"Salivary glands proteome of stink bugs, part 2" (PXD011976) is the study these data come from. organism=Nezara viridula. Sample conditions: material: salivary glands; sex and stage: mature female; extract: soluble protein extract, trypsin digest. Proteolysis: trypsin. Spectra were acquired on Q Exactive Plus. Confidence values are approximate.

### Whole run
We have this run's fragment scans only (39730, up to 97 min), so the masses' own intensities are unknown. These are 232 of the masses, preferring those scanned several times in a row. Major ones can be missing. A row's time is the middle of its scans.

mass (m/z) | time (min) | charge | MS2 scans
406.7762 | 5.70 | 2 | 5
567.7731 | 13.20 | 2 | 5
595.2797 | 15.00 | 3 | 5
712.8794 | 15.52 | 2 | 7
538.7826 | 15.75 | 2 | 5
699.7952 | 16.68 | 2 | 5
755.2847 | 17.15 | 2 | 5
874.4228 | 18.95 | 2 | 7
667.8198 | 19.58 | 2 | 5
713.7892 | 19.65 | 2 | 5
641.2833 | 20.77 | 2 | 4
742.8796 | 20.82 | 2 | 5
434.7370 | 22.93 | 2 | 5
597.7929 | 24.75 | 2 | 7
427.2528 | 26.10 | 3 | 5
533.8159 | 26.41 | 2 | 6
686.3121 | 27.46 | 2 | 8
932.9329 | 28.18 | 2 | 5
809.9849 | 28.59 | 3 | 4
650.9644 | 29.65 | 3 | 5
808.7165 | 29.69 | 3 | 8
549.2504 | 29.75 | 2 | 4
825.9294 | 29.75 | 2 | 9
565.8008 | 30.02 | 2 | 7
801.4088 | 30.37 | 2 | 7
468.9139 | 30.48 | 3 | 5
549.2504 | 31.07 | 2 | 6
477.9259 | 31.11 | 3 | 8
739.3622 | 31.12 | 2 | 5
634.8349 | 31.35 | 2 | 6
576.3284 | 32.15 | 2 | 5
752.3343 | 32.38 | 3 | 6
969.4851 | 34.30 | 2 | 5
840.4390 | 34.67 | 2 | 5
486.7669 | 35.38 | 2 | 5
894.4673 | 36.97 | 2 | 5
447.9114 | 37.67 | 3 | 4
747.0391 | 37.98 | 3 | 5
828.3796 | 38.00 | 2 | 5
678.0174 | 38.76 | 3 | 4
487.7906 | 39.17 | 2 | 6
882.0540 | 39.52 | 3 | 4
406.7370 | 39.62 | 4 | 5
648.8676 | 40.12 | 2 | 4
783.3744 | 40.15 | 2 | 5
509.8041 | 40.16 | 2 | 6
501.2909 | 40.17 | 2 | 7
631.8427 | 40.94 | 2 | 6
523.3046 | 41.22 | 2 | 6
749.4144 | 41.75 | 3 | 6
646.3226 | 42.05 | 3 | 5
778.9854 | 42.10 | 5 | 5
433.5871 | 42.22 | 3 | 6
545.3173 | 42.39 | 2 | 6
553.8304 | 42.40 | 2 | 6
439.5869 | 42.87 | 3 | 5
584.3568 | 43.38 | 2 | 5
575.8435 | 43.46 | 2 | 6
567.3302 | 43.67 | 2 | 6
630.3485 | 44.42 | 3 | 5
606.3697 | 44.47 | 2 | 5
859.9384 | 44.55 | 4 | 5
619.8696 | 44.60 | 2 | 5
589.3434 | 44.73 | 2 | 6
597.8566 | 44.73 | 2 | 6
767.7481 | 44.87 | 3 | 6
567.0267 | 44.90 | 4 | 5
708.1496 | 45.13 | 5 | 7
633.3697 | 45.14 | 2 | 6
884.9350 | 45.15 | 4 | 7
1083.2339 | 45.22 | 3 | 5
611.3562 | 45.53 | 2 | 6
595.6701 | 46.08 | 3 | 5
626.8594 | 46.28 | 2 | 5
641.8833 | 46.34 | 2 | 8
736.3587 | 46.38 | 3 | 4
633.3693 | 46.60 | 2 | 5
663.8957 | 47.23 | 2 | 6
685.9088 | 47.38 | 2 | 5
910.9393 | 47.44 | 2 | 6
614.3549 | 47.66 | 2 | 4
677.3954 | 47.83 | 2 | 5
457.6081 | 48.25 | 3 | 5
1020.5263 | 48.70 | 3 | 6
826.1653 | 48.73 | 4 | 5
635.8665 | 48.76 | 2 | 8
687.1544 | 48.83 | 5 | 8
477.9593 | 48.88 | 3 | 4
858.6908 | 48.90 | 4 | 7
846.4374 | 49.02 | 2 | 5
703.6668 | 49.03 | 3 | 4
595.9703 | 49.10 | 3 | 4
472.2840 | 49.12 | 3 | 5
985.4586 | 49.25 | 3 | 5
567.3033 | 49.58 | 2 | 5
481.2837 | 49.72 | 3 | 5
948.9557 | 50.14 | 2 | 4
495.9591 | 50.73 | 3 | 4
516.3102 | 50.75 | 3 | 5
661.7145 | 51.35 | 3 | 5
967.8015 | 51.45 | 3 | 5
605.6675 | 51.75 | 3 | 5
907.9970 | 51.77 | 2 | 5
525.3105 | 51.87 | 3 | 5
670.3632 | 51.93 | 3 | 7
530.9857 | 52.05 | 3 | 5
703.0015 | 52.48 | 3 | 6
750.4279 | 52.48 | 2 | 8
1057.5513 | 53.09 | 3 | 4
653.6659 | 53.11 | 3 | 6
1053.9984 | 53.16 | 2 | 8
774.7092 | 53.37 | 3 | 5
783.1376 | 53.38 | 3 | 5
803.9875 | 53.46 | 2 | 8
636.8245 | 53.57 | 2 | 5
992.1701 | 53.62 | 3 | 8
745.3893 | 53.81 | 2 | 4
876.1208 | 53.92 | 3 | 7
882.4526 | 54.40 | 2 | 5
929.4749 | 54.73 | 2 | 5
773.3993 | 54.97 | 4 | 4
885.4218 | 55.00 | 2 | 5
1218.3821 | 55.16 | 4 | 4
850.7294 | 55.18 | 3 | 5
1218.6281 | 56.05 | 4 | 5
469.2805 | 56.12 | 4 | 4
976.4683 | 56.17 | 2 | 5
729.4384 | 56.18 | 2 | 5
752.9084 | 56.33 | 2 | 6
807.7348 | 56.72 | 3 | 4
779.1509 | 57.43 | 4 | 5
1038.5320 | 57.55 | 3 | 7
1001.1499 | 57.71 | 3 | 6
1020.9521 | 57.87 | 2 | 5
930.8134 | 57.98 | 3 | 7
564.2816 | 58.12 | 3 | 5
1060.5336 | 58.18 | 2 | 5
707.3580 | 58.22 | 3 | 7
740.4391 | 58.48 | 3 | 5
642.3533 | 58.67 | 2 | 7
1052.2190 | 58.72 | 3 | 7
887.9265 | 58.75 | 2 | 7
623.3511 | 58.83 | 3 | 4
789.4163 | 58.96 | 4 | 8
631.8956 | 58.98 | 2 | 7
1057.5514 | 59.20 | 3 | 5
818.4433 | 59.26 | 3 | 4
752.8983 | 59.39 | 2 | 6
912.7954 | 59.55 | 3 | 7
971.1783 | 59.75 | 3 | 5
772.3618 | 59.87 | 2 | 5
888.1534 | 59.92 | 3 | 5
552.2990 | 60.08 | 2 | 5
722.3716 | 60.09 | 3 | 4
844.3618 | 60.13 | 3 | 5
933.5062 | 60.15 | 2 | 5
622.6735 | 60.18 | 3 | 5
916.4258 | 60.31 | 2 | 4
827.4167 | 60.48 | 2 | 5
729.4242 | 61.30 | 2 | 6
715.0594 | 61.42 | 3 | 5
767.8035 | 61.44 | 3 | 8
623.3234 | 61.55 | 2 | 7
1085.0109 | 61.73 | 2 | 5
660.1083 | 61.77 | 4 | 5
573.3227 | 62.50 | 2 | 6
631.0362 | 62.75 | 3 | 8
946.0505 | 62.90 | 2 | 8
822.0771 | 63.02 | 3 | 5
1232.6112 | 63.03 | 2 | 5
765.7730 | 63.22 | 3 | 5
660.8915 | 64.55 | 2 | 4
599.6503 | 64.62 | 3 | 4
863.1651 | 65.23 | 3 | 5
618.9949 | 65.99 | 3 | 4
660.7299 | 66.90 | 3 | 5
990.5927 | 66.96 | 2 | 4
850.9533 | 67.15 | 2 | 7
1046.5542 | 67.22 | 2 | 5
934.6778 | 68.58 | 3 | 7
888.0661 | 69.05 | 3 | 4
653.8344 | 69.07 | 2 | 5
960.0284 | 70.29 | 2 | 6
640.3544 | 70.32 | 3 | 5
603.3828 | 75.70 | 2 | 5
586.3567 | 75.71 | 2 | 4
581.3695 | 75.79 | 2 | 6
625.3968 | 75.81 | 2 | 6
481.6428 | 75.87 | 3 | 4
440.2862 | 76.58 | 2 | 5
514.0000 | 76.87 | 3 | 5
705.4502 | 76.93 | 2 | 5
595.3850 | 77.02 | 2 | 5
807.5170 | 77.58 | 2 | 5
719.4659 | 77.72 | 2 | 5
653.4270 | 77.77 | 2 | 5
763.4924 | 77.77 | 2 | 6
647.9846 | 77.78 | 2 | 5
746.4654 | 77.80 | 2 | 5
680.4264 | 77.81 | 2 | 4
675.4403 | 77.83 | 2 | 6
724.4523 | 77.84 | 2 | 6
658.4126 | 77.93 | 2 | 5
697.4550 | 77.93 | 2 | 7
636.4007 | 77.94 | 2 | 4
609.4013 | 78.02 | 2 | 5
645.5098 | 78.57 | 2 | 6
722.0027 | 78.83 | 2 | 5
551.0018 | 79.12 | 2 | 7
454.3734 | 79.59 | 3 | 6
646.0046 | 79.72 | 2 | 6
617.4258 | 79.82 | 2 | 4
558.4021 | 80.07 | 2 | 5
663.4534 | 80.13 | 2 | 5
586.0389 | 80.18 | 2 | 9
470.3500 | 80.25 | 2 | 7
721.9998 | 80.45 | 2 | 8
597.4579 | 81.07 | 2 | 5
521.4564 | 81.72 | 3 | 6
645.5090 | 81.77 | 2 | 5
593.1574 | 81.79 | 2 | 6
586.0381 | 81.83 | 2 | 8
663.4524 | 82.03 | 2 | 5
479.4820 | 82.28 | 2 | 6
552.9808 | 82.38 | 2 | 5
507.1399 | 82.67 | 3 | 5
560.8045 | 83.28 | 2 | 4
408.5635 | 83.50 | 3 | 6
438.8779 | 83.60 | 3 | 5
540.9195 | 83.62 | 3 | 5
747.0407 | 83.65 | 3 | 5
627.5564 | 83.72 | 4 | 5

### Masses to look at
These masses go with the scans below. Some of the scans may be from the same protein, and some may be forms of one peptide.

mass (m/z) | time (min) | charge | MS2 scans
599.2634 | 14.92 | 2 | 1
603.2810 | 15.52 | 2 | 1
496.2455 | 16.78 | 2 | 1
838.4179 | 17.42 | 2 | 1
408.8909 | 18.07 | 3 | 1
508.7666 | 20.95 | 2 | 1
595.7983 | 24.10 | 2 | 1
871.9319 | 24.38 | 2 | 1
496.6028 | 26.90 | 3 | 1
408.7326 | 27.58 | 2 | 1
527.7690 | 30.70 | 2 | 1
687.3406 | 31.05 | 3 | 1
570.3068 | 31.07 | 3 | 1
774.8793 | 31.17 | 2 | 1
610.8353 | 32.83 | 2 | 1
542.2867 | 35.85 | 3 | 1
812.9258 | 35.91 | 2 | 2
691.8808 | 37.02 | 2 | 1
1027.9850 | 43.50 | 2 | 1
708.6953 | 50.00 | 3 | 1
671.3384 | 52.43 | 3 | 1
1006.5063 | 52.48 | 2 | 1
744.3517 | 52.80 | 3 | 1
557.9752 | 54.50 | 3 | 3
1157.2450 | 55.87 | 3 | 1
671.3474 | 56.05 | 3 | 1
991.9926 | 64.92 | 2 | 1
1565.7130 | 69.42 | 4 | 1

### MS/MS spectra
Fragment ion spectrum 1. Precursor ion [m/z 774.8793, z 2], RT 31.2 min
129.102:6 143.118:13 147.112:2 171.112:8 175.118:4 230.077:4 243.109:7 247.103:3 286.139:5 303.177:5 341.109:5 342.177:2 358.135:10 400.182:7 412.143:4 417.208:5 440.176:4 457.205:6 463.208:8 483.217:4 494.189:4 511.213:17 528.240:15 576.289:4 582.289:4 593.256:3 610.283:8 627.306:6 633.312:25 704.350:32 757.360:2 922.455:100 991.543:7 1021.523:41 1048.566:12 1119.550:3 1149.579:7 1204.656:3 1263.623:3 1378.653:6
Putative peptide: AVDNQVFAAGIC(+57.02)GAR
Posterior probability: 99%
Close rivals: -
Ion assignments: 143.118: a2+ | 171.112: b2+ | 175.118: y1+ | 230.077: int. DN | 243.109: int. NQ | 286.139: b3+ | 303.177: y3+ | 342.177: int. NQV | 358.135: int. DNQ | 400.182: b4+ | 457.205: int. VDNQ | 463.208: y4+ | 511.213: b5-NH3+ | 528.240: b5+ | 576.289: y5+ | 610.283: b6-NH3+ | 627.306: b6+ | 633.312: y6+ | 704.350: y7+ | 922.455: y9+ | 1021.523: y10+ | 1149.579: y11+ | 1263.623: y12+ | 1378.653: y13+

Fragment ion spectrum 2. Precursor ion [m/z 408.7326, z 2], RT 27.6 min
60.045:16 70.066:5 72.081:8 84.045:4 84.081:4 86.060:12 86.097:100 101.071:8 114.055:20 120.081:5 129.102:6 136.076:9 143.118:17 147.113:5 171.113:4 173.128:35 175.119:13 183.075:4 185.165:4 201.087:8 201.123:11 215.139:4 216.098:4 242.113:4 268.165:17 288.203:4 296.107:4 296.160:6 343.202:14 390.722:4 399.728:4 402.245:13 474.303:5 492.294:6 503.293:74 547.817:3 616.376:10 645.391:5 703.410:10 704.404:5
Putative peptide: (+42.01)-ASLTNIR
Posterior probability: 99%
Close rivals: -
Ion assignments: 60.045: S immonium | 86.060: a1+ | 86.097: L/I immonium | 114.055: b1+ | 173.128: int. SL-CO | 175.119: y1+ | 183.075: b2-H2O+ | 201.087: b2+ | 201.123: int. SL | 215.139: int. LT | 216.098: int. TN | 288.203: y2+ | 296.160: b3-H2O+ | 343.202: y6-H2O++ | 399.728: p-H2O++ | 402.245: y3+ | 503.293: y4+ | 616.376: y5+ | 703.410: y6+

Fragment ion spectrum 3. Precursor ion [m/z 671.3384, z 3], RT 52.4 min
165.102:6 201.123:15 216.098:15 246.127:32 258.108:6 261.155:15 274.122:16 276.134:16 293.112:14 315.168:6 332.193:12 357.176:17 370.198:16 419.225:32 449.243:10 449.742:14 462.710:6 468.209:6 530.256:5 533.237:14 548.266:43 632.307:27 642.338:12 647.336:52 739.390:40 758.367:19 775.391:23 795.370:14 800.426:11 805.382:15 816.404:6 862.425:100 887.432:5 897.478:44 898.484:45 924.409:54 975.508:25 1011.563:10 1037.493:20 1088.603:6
Putative peptide: FQQEVYELLSQVESANK
Posterior probability: 99%
Close rivals: -
Ion assignments: 201.123: int. LS | 216.098: int. SQ | 258.108: int. QE | 261.155: y2+ | 276.134: b2+ | 293.112: int. YE | 315.168: y3-NH3+ | 332.193: y3+ | 357.176: int. QEV | 419.225: y4+ | 530.256: y5-H2O+ | 533.237: b4+ | 548.266: y5+ | 632.307: b5+ | 647.336: y6+ | 758.367: y7-NH3+ | 775.391: y7+ | 795.370: b6+ | 862.425: y8+ | 924.409: b7+ | 975.508: y9+ | 1037.493: b8+ | 1088.603: y10+

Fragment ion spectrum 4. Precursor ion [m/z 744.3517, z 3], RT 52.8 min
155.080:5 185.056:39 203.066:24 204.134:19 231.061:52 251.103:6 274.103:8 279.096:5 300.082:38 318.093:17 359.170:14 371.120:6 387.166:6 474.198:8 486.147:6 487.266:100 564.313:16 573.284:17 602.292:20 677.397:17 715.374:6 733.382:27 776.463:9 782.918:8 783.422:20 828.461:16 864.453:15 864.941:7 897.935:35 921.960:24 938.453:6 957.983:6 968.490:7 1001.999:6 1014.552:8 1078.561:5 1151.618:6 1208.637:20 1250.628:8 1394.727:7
Putative peptide: DDSADYVAWGHSVLIDPWGK
Posterior probability: 99%
Close rivals: -
Ion assignments: 203.066: a2+ | 204.134: y2+ | 231.061: b2+ | 251.103: int. DY-CO | 274.103: int. DSA | 279.096: int. DY | 300.082: b3-H2O+ | 318.093: b3+ | 371.120: b4-H2O+ | 486.147: b5-H2O+ | 487.266: y4+ | 602.292: y5+ | 715.374: y6+ | 733.382: y13++ | 782.918: y14++ | 828.461: y7+ | 864.453: y15++ | 921.960: y16++ | 1014.552: y9+ | 1151.618: y10+ | 1208.637: y11+ | 1394.727: y12+

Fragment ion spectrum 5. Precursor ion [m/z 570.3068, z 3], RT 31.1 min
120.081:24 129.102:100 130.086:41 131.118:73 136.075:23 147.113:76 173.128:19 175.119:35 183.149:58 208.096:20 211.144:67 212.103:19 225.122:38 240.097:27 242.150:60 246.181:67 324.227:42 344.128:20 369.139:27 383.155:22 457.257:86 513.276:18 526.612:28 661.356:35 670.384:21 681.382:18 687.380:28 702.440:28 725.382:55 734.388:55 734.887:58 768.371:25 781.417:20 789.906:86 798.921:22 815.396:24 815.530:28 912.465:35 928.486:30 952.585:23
Putative peptide: LQEQEEHIETLIVK
Posterior probability: 90%
Close rivals: -
Ion assignments: 129.102: y1-H2O+ | 130.086: y1-NH3+ | 147.113: y1+ | 225.122: b2-NH3+ | 242.150: b2+ | 246.181: y2+ | 661.356: y11-NH3++ | 702.440: y6+ | 725.382: y12-H2O++ | 734.388: y12++ | 734.887: y12++ 13C | 789.906: y13-NH3++ | 815.530: y7+ | 952.585: y8+

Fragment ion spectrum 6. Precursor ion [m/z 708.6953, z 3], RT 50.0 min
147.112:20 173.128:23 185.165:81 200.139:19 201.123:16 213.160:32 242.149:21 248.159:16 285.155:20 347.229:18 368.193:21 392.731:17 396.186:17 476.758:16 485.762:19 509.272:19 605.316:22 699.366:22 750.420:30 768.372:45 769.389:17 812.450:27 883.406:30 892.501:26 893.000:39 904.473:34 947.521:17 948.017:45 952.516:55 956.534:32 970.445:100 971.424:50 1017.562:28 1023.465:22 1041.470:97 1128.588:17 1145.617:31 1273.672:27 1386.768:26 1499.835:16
Putative peptide: AKLEQELASIASDYEEVTK
Posterior probability: 99%
Close rivals: -
Ion assignments: 147.112: y1+ | 173.128: int. SI-CO | 200.139: b2+ | 201.123: int. SI | 248.159: y2+ | 347.229: y3+ | 476.758: b9-H2O++ | 485.762: b9++ | 605.316: y5+ | 699.366: b6+ | 768.372: y6+ | 812.450: b7+ | 883.406: y7+ | 952.516: b9-H2O+ | 970.445: y8+ | 1023.465: y9-H2O+ | 1041.470: y9+
Likely also present: VLQGNILLQQLNDLESAKK, charge 3, m/z 708.74; its peaks: 213.160: b2+ | 904.473: y8+ | 1017.562: y9+ | 1145.617: y10+ | 1273.672: y11+ | 1499.835: y13+

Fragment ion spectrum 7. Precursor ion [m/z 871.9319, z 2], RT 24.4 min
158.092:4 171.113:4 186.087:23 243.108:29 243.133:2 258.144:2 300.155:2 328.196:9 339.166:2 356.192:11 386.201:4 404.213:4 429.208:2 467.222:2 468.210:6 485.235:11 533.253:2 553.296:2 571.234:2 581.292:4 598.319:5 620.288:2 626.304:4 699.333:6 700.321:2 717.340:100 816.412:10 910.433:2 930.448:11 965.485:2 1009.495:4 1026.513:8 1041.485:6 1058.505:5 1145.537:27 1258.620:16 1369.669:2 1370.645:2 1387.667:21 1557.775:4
Putative peptide: NAGIELSQNVPSEEQK
Posterior probability: 99%
Close rivals: -
Ion assignments: 158.092: a2+ | 171.113: int. GI | 186.087: b2+ | 243.108: b3+ | 243.133: int. IE | 258.144: y2-NH3+ | 300.155: int. GIE | 328.196: a4+ | 339.166: b4-NH3+ | 356.192: b4+ | 386.201: y3-H2O+ | 404.213: y3+ | 429.208: int. SQNV | 467.222: b5-H2O+ | 468.210: b5-NH3+ | 485.235: b5+ | 533.253: y4+ | 571.234: int. PSEEQ | 581.292: b6-NH3+ | 598.319: b6+ | 620.288: y5+ | 699.333: y6-H2O+ | 700.321: y6-NH3+ | 717.340: y6+ | 816.412: y7+ | 910.433: b9-NH3+ | 930.448: y8+ | 1009.495: b10-NH3+ | 1026.513: b10+ | 1041.485: y9-NH3+ | 1058.505: y9+ | 1145.537: y10+ | 1258.620: y11+ | 1369.669: y12-H2O+ | 1370.645: y12-NH3+ | 1387.667: y12+ | 1557.775: y14+

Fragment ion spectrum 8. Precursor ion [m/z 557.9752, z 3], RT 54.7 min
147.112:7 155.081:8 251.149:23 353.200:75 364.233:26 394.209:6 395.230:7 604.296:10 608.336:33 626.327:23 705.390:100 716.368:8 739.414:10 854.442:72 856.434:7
Putative peptide: IHLFDIDIPGGVTFK
Posterior probability: 99%
Close rivals: -
Ion assignments: 147.112: y1+ | 155.081: int. PG | 251.149: b2+ | 353.200: y7++ | 364.233: b3+ | 395.230: y3+ | 608.336: y6+ | 626.327: b5+ | 705.390: y7+ | 739.414: b6+ | 854.442: b7+

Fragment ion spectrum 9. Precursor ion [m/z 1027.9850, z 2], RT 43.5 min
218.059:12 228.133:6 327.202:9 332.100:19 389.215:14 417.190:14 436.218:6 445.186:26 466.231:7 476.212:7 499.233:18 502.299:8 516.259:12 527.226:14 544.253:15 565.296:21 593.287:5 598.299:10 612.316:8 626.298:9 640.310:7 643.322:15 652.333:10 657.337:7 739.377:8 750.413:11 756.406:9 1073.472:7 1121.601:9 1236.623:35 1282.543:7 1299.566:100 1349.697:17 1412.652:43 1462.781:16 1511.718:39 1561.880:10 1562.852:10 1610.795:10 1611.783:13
Putative peptide: GC(+57.02)NLVVLPEC(+57.02)FNSPYGTK
Posterior probability: 99%
Close rivals: -
Ion assignments: 218.059: b2+ | 228.133: int. NL | 327.202: int. NLV | 332.100: b3+ | 417.190: a4+ | 445.186: b4+ | 516.259: a5+ | 527.226: b5-NH3+ | 544.253: b5+ | 565.296: y5+ | 626.298: b6-NH3+ | 643.322: b6+ | 652.333: y6+ | 739.377: b7-NH3+ | 756.406: b7+ | 1073.472: y9+ | 1282.543: y11-NH3+ | 1299.566: y11+ | 1412.652: y12+ | 1511.718: y13+ | 1610.795: y14+

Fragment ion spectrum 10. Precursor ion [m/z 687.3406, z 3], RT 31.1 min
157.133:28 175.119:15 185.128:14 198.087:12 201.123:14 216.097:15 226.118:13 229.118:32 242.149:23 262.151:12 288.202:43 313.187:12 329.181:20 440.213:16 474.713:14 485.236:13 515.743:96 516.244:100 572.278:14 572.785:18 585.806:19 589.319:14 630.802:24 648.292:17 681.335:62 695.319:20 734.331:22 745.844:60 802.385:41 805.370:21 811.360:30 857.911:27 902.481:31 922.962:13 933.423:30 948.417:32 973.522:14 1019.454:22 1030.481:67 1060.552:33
Putative peptide: QSLQLTELQAHYDETQR
Posterior probability: 99%
Close rivals: -
Ion assignments: 175.119: y1+ | 198.087: b2-H2O+ | 201.123: int. SL | 216.097: b2+ | 242.149: int. LQ | 313.187: int. LQA | 329.181: b3+ | 440.213: b4-NH3+ | 474.713: y7++ | 516.244: y4-NH3+ | 630.802: y10++ | 648.292: y5+ | 681.335: p-H2O+++ | 695.319: y11++ | 745.844: y12++ | 802.385: y13++ | 811.360: y6+ | 857.911: y14-NH3++ | 922.962: y15++ | 948.417: y7+ | 1019.454: y8+
Likely also present: IDLPGAASEDDLR, charge 2, m/z 686.34; its peaks: 229.118: b2+ | 288.202: y2+ | 734.331: y6+ | 805.370: y7+ | 933.423: y9+ | 1030.481: y10+

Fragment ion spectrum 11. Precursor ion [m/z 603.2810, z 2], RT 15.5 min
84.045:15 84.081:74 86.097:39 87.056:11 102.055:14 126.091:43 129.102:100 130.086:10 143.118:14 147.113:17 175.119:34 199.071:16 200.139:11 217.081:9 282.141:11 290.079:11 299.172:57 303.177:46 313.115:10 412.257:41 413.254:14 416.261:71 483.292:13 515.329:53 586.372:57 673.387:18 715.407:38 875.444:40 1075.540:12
Putative peptide: ESNC(+57.02)EAVIQR
Posterior probability: 99%
Close rivals: -
Ion assignments: 84.045: E-H2O immonium | 86.097: L/I immonium | 87.056: N immonium | 102.055: a1+ | 175.119: y1+ | 199.071: b2-H2O+ | 217.081: b2+ | 290.079: int. C(+57.02)E | 303.177: y2+ | 313.115: b3-H2O+ | 412.257: int. AVIQ | 416.261: y3+ | 515.329: y4+ | 586.372: y5+ | 715.407: y6+ | 875.444: y7+

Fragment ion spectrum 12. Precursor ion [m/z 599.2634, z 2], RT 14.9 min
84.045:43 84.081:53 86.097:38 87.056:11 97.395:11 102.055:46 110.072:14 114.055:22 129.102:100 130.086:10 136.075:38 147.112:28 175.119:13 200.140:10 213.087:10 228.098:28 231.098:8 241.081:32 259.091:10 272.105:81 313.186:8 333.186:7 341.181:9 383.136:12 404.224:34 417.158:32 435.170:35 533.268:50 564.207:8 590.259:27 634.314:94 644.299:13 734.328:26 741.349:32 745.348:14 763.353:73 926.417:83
Putative peptide: C(+39.99)KYETEASAR
Posterior probability: 75%
Close rivals: -
Ion assignments: 84.045: E-H2O immonium | 84.081: K-NH3 immonium | 102.055: E immonium | 136.075: Y immonium | 175.119: y1+ | 213.087: int. ET-H2O | 231.098: int. ET | 272.105: b2+ | 333.186: y3+ | 404.224: y4+ | 417.158: b3-H2O+ | 435.170: b3+ | 533.268: y5+ | 564.207: b4+ | 590.259: p-H2O++ | 634.314: y6+ | 745.348: y7-H2O+ | 763.353: y7+ | 926.417: y8+

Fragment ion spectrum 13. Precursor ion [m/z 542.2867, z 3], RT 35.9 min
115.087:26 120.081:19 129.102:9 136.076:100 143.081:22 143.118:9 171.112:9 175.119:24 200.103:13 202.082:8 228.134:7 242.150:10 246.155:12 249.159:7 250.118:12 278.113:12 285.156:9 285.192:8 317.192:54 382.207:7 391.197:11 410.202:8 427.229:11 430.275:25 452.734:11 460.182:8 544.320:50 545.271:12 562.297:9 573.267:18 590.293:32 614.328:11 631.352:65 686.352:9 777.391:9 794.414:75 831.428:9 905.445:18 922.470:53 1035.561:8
Putative peptide: AAGLNYIQYSNIAAR
Posterior probability: 99%
Close rivals: -
Ion assignments: 115.087: a2+ | 136.076: Y immonium | 143.081: b2+ | 143.118: int. GL-CO | 171.112: int. GL | 175.119: y1+ | 200.103: b3+ | 202.082: int. SN | 228.134: int. LN | 242.150: int. IQ | 246.155: y2+ | 250.118: int. NY-CO | 278.113: int. NY | 285.156: int. GLN | 317.192: y3+ | 391.197: int. LNY | 410.202: b5-NH3+ | 427.229: b5+ | 430.275: y4+ | 452.734: y8-H2O++ | 544.320: y5+ | 562.297: a6+ | 573.267: b6-NH3+ | 590.293: b6+ | 614.328: y6-NH3+ | 631.352: y6+ | 686.352: b7-NH3+ | 777.391: y7-NH3+ | 794.414: y7+ | 831.428: b8+ | 905.445: y8-NH3+ | 922.470: y8+ | 1035.561: y9+

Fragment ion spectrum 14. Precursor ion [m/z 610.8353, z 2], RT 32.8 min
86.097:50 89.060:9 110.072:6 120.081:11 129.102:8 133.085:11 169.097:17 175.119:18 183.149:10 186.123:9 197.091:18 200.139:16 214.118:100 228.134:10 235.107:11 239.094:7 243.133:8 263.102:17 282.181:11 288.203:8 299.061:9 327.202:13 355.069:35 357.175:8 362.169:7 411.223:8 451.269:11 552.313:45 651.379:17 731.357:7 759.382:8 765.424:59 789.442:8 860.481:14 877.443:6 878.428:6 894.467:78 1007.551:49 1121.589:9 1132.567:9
Putative peptide: VNIENVTYLR
Posterior probability: 99%
Close rivals: -
Ion assignments: 86.097: L/I immonium | 175.119: y1+ | 186.123: a2+ | 197.091: b2-NH3+ | 200.139: int. NI-CO | 214.118: b2+ | 228.134: int. NI | 243.133: int. IE | 288.203: y2+ | 327.202: b3+ | 357.175: int. NIE | 451.269: y3+ | 552.313: y4+ | 651.379: y5+ | 765.424: y6+ | 877.443: y7-NH3+ | 894.467: y7+ | 1007.551: y8+ | 1121.589: y9+

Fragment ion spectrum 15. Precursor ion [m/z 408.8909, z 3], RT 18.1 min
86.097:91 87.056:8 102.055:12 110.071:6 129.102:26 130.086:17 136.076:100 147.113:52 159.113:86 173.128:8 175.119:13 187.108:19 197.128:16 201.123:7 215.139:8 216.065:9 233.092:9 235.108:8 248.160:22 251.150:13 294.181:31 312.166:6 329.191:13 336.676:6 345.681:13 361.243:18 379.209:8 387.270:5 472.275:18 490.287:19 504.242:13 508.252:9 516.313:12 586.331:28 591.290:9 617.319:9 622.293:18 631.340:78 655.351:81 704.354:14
Putative peptide: LHQENIELTK
Posterior probability: 99%
Close rivals: -
Ion assignments: 86.097: L/I immonium | 87.056: N immonium | 102.055: E immonium | 110.071: H immonium | 129.102: y1-H2O+ | 130.086: y1-NH3+ | 147.113: y1+ | 248.160: y2+ | 251.150: b2+ | 361.243: y3+ | 379.209: b3+ | 472.275: y4-H2O+ | 490.287: y4+ | 508.252: b4+ | 622.293: b5+

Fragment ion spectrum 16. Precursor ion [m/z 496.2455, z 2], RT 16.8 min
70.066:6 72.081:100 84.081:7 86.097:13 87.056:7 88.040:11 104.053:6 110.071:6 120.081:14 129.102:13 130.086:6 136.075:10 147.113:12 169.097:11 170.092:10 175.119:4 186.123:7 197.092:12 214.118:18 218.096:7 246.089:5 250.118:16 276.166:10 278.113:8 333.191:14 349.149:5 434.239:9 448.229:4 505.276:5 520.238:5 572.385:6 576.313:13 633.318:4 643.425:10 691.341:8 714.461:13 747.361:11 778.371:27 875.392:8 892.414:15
Putative peptide: VNSDAATWK
Posterior probability: 99%
Close rivals: -
Ion assignments: 72.081: V immonium | 84.081: K-NH3 immonium | 87.056: N immonium | 88.040: D immonium | 129.102: y1-H2O+ | 130.086: y1-NH3+ | 147.113: y1+ | 186.123: a2+ | 197.092: b2-NH3+ | 214.118: b2+ | 333.191: y2+ | 434.239: y3+ | 505.276: y4+ | 576.313: y5+ | 691.341: y6+ | 778.371: y7+ | 875.392: y8-NH3+ | 892.414: y8+

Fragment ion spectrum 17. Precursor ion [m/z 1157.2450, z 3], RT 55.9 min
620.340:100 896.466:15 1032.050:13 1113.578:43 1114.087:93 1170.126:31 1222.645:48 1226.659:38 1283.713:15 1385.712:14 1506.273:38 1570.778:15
Putative peptide: NSEENSDELLIYDRPPVIYPSSAFIPFQTK
Posterior probability: 60%
Close rivals: -
Ion assignments: 620.340: y5+ | 1032.050: y18++ | 1113.578: y19++ | 1114.087: y19++ 13C | 1170.126: y20++ | 1222.645: y11+ | 1226.659: y21++ | 1385.712: y12+

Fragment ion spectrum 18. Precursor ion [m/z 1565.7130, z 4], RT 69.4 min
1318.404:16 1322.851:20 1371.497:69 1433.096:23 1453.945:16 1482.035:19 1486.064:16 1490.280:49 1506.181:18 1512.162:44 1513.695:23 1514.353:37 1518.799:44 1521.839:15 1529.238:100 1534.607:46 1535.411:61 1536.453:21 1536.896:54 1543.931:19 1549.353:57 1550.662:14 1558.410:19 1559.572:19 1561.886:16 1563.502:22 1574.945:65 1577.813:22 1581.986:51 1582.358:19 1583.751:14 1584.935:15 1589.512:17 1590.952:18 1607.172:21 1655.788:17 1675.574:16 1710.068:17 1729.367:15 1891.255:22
Putative peptide: none found

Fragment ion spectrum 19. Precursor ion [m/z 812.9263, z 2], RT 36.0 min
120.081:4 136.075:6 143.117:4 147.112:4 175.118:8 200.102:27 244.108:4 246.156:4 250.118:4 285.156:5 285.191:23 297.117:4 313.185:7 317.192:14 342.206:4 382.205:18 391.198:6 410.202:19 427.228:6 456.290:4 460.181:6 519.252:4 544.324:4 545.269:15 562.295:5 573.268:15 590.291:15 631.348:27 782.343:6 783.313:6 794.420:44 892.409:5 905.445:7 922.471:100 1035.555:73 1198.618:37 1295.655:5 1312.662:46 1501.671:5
The same neutral mass as scan 13, in a different charge state and at about the same time. Shared peaks include that scan's y1+, y2+, y3+, y5+, y6+, y7+, y8+ and y9+.
Putative peptide: AAGLNYIQYSNIAAR
Posterior probability: 99%
Close rivals: -
Ion assignments: 136.075: Y immonium | 175.118: y1+ | 200.102: b3+ | 246.156: y2+ | 285.156: int. GLN | 285.191: a4+ | 313.185: b4+ | 317.192: y3+ | 391.198: int. LNY | 410.202: b5-NH3+ | 427.228: b5+ | 519.252: int. NYIQ | 544.324: y5+ | 562.295: a6+ | 573.268: b6-NH3+ | 590.291: b6+ | 631.348: y6+ | 794.420: y7+ | 905.445: y8-NH3+ | 922.471: y8+ | 1035.555: y9+ | 1198.618: y10+ | 1312.662: y11+

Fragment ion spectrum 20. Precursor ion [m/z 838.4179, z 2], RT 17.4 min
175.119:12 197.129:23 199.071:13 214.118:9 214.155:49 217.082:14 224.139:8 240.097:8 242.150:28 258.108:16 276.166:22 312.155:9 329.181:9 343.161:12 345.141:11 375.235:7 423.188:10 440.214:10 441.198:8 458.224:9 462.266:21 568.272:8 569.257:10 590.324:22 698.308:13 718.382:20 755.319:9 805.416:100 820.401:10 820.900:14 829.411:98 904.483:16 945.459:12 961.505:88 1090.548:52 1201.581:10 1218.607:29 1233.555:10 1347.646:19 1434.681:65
Putative peptide: QLSEQEGVSQQSVTR
Posterior probability: 99%
Close rivals: -
Ion assignments: 175.119: y1+ | 199.071: int. SE-H2O | 214.155: a2+ | 217.082: int. SE | 224.139: b2-H2O+ | 240.097: int. EQ-H2O | 242.150: b2+ | 258.108: int. EQ | 276.166: y2+ | 312.155: b3-NH3+ | 329.181: b3+ | 345.141: int. SEQ | 375.235: y3+ | 440.214: b4-H2O+ | 441.198: b4-NH3+ | 458.224: b4+ | 462.266: y4+ | 568.272: b5-H2O+ | 569.257: b5-NH3+ | 590.324: y5+ | 718.382: y6+ | 755.319: b7-NH3+ | 805.416: y7+ | 829.411: p-H2O++ | 904.483: y8+ | 961.505: y9+ | 1090.548: y10+ | 1201.581: y11-NH3+ | 1218.607: y11+ | 1347.646: y12+ | 1434.681: y13+

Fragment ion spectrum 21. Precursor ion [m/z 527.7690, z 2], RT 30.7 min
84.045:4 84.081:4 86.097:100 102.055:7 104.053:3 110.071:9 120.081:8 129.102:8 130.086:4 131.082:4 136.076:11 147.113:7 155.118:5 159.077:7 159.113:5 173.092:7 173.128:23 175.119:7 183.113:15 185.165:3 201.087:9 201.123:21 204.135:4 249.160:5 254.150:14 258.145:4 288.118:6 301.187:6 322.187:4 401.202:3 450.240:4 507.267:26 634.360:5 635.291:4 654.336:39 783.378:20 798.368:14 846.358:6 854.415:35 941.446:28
Putative peptide: LSAEFGQFR
Posterior probability: 99%
Close rivals: -
Ion assignments: 84.045: E-H2O immonium | 86.097: L/I immonium | 102.055: E immonium | 120.081: F immonium | 131.082: int. SA-CO | 159.077: int. SA | 173.092: int. AE-CO | 173.128: a2+ | 175.119: y1+ | 183.113: b2-H2O+ | 201.087: int. AE | 201.123: b2+ | 254.150: b3-H2O+ | 288.118: int. SAE | 322.187: y2+ | 401.202: b4+ | 507.267: y4+ | 654.336: y5+ | 783.378: y6+ | 854.415: y7+ | 941.446: y8+

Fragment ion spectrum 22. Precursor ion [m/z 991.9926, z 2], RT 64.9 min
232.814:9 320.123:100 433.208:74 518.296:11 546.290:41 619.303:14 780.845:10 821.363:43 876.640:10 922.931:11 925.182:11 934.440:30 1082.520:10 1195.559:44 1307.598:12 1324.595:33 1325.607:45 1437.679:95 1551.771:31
Putative peptide: DGFLIIENFLSDDEVTR
Posterior probability: 99%
Close rivals: -
Ion assignments: 320.123: b3+ | 433.208: b4+ | 518.296: a5+ | 546.290: b5+ | 619.303: y5+ | 821.363: y7+ | 934.440: y8+ | 1195.559: y10+ | 1324.595: y11+ | 1325.607: y11+ 13C | 1437.679: y12+

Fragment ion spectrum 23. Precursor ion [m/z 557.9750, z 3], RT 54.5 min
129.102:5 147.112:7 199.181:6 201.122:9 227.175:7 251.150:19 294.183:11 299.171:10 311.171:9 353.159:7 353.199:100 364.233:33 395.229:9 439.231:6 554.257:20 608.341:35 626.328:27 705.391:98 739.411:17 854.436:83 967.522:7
Same precursor as scan 8 and at about the same time. Recurring here: that scan's b5+, b6+, b7+, y1+, y3+, y6+, y7+ and y7++.
Putative peptide: IHLFDIDIPGGVTFK
Posterior probability: 99%
Close rivals: -
Ion assignments: 129.102: y1-H2O+ | 147.112: y1+ | 201.122: int. VT | 251.150: b2+ | 294.183: y2+ | 311.171: int. PGGV | 353.199: y7++ | 364.233: b3+ | 395.229: y3+ | 608.341: y6+ | 626.328: b5+ | 705.391: y7+ | 739.411: b6+ | 854.436: b7+ | 967.522: b8+

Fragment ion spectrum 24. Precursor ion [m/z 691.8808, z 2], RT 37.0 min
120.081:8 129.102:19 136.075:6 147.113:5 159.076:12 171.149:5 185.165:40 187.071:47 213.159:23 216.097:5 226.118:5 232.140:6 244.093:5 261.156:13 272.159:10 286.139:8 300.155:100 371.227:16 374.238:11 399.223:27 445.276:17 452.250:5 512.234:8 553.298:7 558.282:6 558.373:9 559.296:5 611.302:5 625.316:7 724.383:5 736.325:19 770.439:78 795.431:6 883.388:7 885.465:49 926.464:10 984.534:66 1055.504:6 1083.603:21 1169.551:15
Putative peptide: GELVVDPDIALNK
Posterior probability: 99%
Close rivals: -
Ion assignments: 129.102: y1-H2O+ | 147.113: y1+ | 159.076: a2+ | 185.165: int. LV-CO | 187.071: b2+ | 213.159: int. LV | 261.156: y2+ | 272.159: a3+ | 300.155: b3+ | 371.227: a4+ | 374.238: y3+ | 399.223: b4+ | 445.276: y4+ | 770.439: y7+ | 885.465: y8+ | 984.534: y9+ | 1083.603: y10+

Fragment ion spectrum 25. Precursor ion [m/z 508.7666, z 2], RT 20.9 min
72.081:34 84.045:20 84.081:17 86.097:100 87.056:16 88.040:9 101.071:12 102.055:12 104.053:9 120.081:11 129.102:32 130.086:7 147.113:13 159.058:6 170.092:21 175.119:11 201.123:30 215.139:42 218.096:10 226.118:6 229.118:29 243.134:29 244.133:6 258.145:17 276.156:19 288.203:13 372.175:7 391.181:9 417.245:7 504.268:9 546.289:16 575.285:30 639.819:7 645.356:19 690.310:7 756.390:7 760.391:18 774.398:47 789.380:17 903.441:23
Putative peptide: IEEVEEIR
Posterior probability: 99%
Close rivals: -
Ion assignments: 72.081: V immonium | 84.045: E-H2O immonium | 86.097: L/I immonium | 102.055: E immonium | 175.119: y1+ | 201.123: int. EV-CO | 215.139: a2+ | 229.118: int. EV | 243.134: b2+ | 288.203: y2+ | 372.175: b3+ | 417.245: y3+ | 546.289: y4+ | 645.356: y5+ | 756.390: y6-H2O+ | 774.398: y6+ | 903.441: y7+

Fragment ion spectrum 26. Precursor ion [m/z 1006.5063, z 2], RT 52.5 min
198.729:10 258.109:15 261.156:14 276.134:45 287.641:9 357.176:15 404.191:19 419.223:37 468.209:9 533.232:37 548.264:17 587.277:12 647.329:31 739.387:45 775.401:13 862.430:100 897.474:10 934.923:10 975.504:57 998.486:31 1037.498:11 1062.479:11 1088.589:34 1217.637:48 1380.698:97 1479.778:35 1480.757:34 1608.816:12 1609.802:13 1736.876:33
Same neutral mass as scan 3, in a different charge state and at about the same time. Shared peaks include scan 3's y2+, y4+, y5+, y6+, y7+, y8+, y9+ and y10+.
Putative peptide: FQQEVYELLSQVESANK
Posterior probability: 99%
Close rivals: -
Ion assignments: 258.109: int. QE | 261.156: y2+ | 276.134: b2+ | 357.176: int. QEV | 404.191: b3+ | 419.223: y4+ | 533.232: b4+ | 548.264: y5+ | 647.329: y6+ | 775.401: y7+ | 862.430: y8+ | 975.504: y9+ | 1037.498: b8+ | 1088.589: y10+ | 1217.637: y11+ | 1380.698: y12+ | 1479.778: y13+ | 1608.816: y14+ | 1736.876: y15+

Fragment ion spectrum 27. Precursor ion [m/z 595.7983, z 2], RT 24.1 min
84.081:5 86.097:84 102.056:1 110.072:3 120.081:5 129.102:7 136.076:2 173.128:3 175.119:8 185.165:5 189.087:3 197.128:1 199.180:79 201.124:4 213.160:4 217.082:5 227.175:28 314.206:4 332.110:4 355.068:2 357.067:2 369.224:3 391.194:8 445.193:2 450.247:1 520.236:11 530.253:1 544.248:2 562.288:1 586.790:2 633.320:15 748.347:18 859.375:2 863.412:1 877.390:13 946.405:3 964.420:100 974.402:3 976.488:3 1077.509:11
Putative peptide: LLSEDLESER
Posterior probability: 99%
Close rivals: -
Ion assignments: 86.097: L/I immonium | 102.056: E immonium | 173.128: int. LS-CO | 175.119: y1+ | 189.087: int. SE-CO | 199.180: a2+ | 201.124: int. LS | 217.082: int. SE | 227.175: b2+ | 314.206: b3+ | 332.110: int. SED | 391.194: y3+ | 445.193: int. LSED | 520.236: y4+ | 530.253: y9-H2O++ | 586.790: p-H2O++ | 633.320: y5+ | 748.347: y6+ | 859.375: y7-H2O+ | 877.390: y7+ | 946.405: y8-H2O+ | 964.420: y8+ | 1077.509: y9+

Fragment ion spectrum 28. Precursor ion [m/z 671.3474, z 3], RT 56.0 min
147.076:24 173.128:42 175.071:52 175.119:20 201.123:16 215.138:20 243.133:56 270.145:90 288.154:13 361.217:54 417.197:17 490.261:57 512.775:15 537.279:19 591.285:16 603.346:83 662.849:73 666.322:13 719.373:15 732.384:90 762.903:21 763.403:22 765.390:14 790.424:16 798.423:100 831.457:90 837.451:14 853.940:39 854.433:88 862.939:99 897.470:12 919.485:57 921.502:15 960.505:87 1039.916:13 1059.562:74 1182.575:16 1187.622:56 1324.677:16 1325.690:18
Putative peptide: SSLEASLHQVEVELESVR
Posterior probability: 99%
Close rivals: -
Ion assignments: 147.076: a2+ | 173.128: int. SL-CO | 175.071: b2+ | 175.119: y1+ | 201.123: int. SL | 215.138: int. LE-CO | 243.133: int. LE | 270.145: b3-H2O+ | 288.154: b3+ | 361.217: y3+ | 417.197: b4+ | 490.261: y4+ | 591.285: b11++ | 603.346: y5+ | 662.849: y11++ | 732.384: y6+ | 762.903: y13++ | 763.403: y13++ 13C | 798.423: y14++ | 831.457: y7+ | 853.940: y15-H2O++ | 854.433: y15-NH3++ | 862.939: y15++ | 919.485: y16++ | 960.505: y8+ | 1059.562: y9+ | 1187.622: y10+ | 1324.677: y11+ | 1325.690: y11+ 13C

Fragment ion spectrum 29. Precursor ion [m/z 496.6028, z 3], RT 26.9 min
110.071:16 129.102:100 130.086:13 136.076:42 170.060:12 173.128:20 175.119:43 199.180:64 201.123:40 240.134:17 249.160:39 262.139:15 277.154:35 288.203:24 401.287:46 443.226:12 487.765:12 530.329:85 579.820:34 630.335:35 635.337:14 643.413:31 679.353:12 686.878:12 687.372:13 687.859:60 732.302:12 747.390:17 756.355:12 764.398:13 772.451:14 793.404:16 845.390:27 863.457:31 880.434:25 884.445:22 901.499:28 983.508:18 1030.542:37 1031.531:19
Putative peptide: ISEKEEEIEIIR
Posterior probability: 99%
Close rivals: -
Ion assignments: 173.128: a2+ | 175.119: y1+ | 201.123: b2+ | 288.203: y2+ | 401.287: y3+ | 530.329: y4+ | 579.820: y9++ | 635.337: y10-H2O++ | 643.413: y5+ | 687.859: y11++ | 772.451: y6+ | 845.390: b7+ | 901.499: y7+ | 1030.542: y8+

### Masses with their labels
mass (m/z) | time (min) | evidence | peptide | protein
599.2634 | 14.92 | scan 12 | C(+39.99)KYETEASAR (uncertain) | Paramyosin (A0A9P0EAR6), if the peptide is right
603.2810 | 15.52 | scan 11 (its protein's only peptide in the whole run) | ESNC(+57.02)EAVIQR | Rab GTPase-activating protein 1-like (A0A9P0HI94) (rests on one peptide)
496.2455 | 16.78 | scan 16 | VNSDAATWK | Paramyosin (A0A9P0EAR6)
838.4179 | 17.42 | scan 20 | QLSEQEGVSQQSVTR | Paramyosin (A0A9P0EAR6)
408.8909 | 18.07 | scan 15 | LHQENIELTK | Paramyosin (A0A9P0EAR6)
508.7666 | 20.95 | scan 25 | IEEVEEIR | Paramyosin (A0A9P0EAR6)
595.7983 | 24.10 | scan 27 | LLSEDLESER | Paramyosin (A0A9P0EAR6)
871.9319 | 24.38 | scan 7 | NAGIELSQNVPSEEQK | Uncharacterized protein (A0A9P0E8D7)
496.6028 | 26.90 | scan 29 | ISEKEEEIEIIR | Paramyosin (A0A9P0EAR6)
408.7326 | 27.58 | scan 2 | (+42.01)-ASLTNIR | omega-amidase (A0A9P0HHV6)
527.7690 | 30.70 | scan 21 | LSAEFGQFR | Paramyosin (A0A9P0EAR6)
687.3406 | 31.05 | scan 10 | QSLQLTELQAHYDETQR | Paramyosin (A0A9P0EAR6)
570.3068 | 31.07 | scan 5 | LQEQEEHIETLIVK | Paramyosin (A0A9P0EAR6)
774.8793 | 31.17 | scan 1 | AVDNQVFAAGIC(+57.02)GAR | omega-amidase (A0A9P0HHV6)
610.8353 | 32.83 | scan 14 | VNIENVTYLR | Paramyosin (A0A9P0EAR6)
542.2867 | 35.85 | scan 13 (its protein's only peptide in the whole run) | AAGLNYIQYSNIAAR | Uncharacterized protein (A0A9P0H152) (rests on one peptide)
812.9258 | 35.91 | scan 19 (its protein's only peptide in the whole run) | AAGLNYIQYSNIAAR | Uncharacterized protein (A0A9P0H152) (rests on one peptide)
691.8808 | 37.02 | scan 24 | GELVVDPDIALNK | Uncharacterized protein (A0A9P0E8D7)
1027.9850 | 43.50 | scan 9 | GC(+57.02)NLVVLPEC(+57.02)FNSPYGTK | omega-amidase (A0A9P0HHV6)
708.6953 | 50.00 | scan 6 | AKLEQELASIASDYEEVTK | Paramyosin (A0A9P0EAR6)
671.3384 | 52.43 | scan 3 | FQQEVYELLSQVESANK | Paramyosin (A0A9P0EAR6)
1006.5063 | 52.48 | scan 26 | FQQEVYELLSQVESANK | Paramyosin (A0A9P0EAR6)
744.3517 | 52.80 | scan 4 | DDSADYVAWGHSVLIDPWGK | omega-amidase (A0A9P0HHV6)
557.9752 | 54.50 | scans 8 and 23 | IHLFDIDIPGGVTFK | omega-amidase (A0A9P0HHV6)
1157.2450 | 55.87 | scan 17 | NSEENSDELLIYDRPPVIYPSSAFIPFQTK (uncertain) | Uncharacterized protein (A0A9P0E8D7), if the peptide is right
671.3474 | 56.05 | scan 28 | SSLEASLHQVEVELESVR | Paramyosin (A0A9P0EAR6)
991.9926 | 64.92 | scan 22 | DGFLIIENFLSDDEVTR | Uncharacterized protein (A0A9P0E8D7)
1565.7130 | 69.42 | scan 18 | no label | -

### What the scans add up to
- Scans 1, 2, 4, 8, 9 and 23: 5 peptides of omega-amidase (NEZAVI_LOCUS11159, A0A9P0HHV6). These scans cover residues 2-8, 38-55, 117-131 and 200-234 of its 296 residues.
- Scans 3, 5, 6, 10, 14, 15, 16, 20, 21, 25, 26, 27, 28 and 29: 13 peptides of Paramyosin (NEZAVI_LOCUS5173, A0A9P0EAR6). These scans cover residues 86-95, 193-209, 249-258, 265-274, 296-313, 333-341, 352-359, 366-379, 530-538, 545-556, 616-632, 698-716 and 851-865 of its 921 residues. Scan 12 may belong here too.
- Scans 7, 22 and 24: 3 peptides of Uncharacterized protein (NEZAVI_LOCUS717, A0A9P0E8D7). These scans cover residues 12-28, 31-46 and 82-94 of its 324 residues. Scan 17 may belong here too.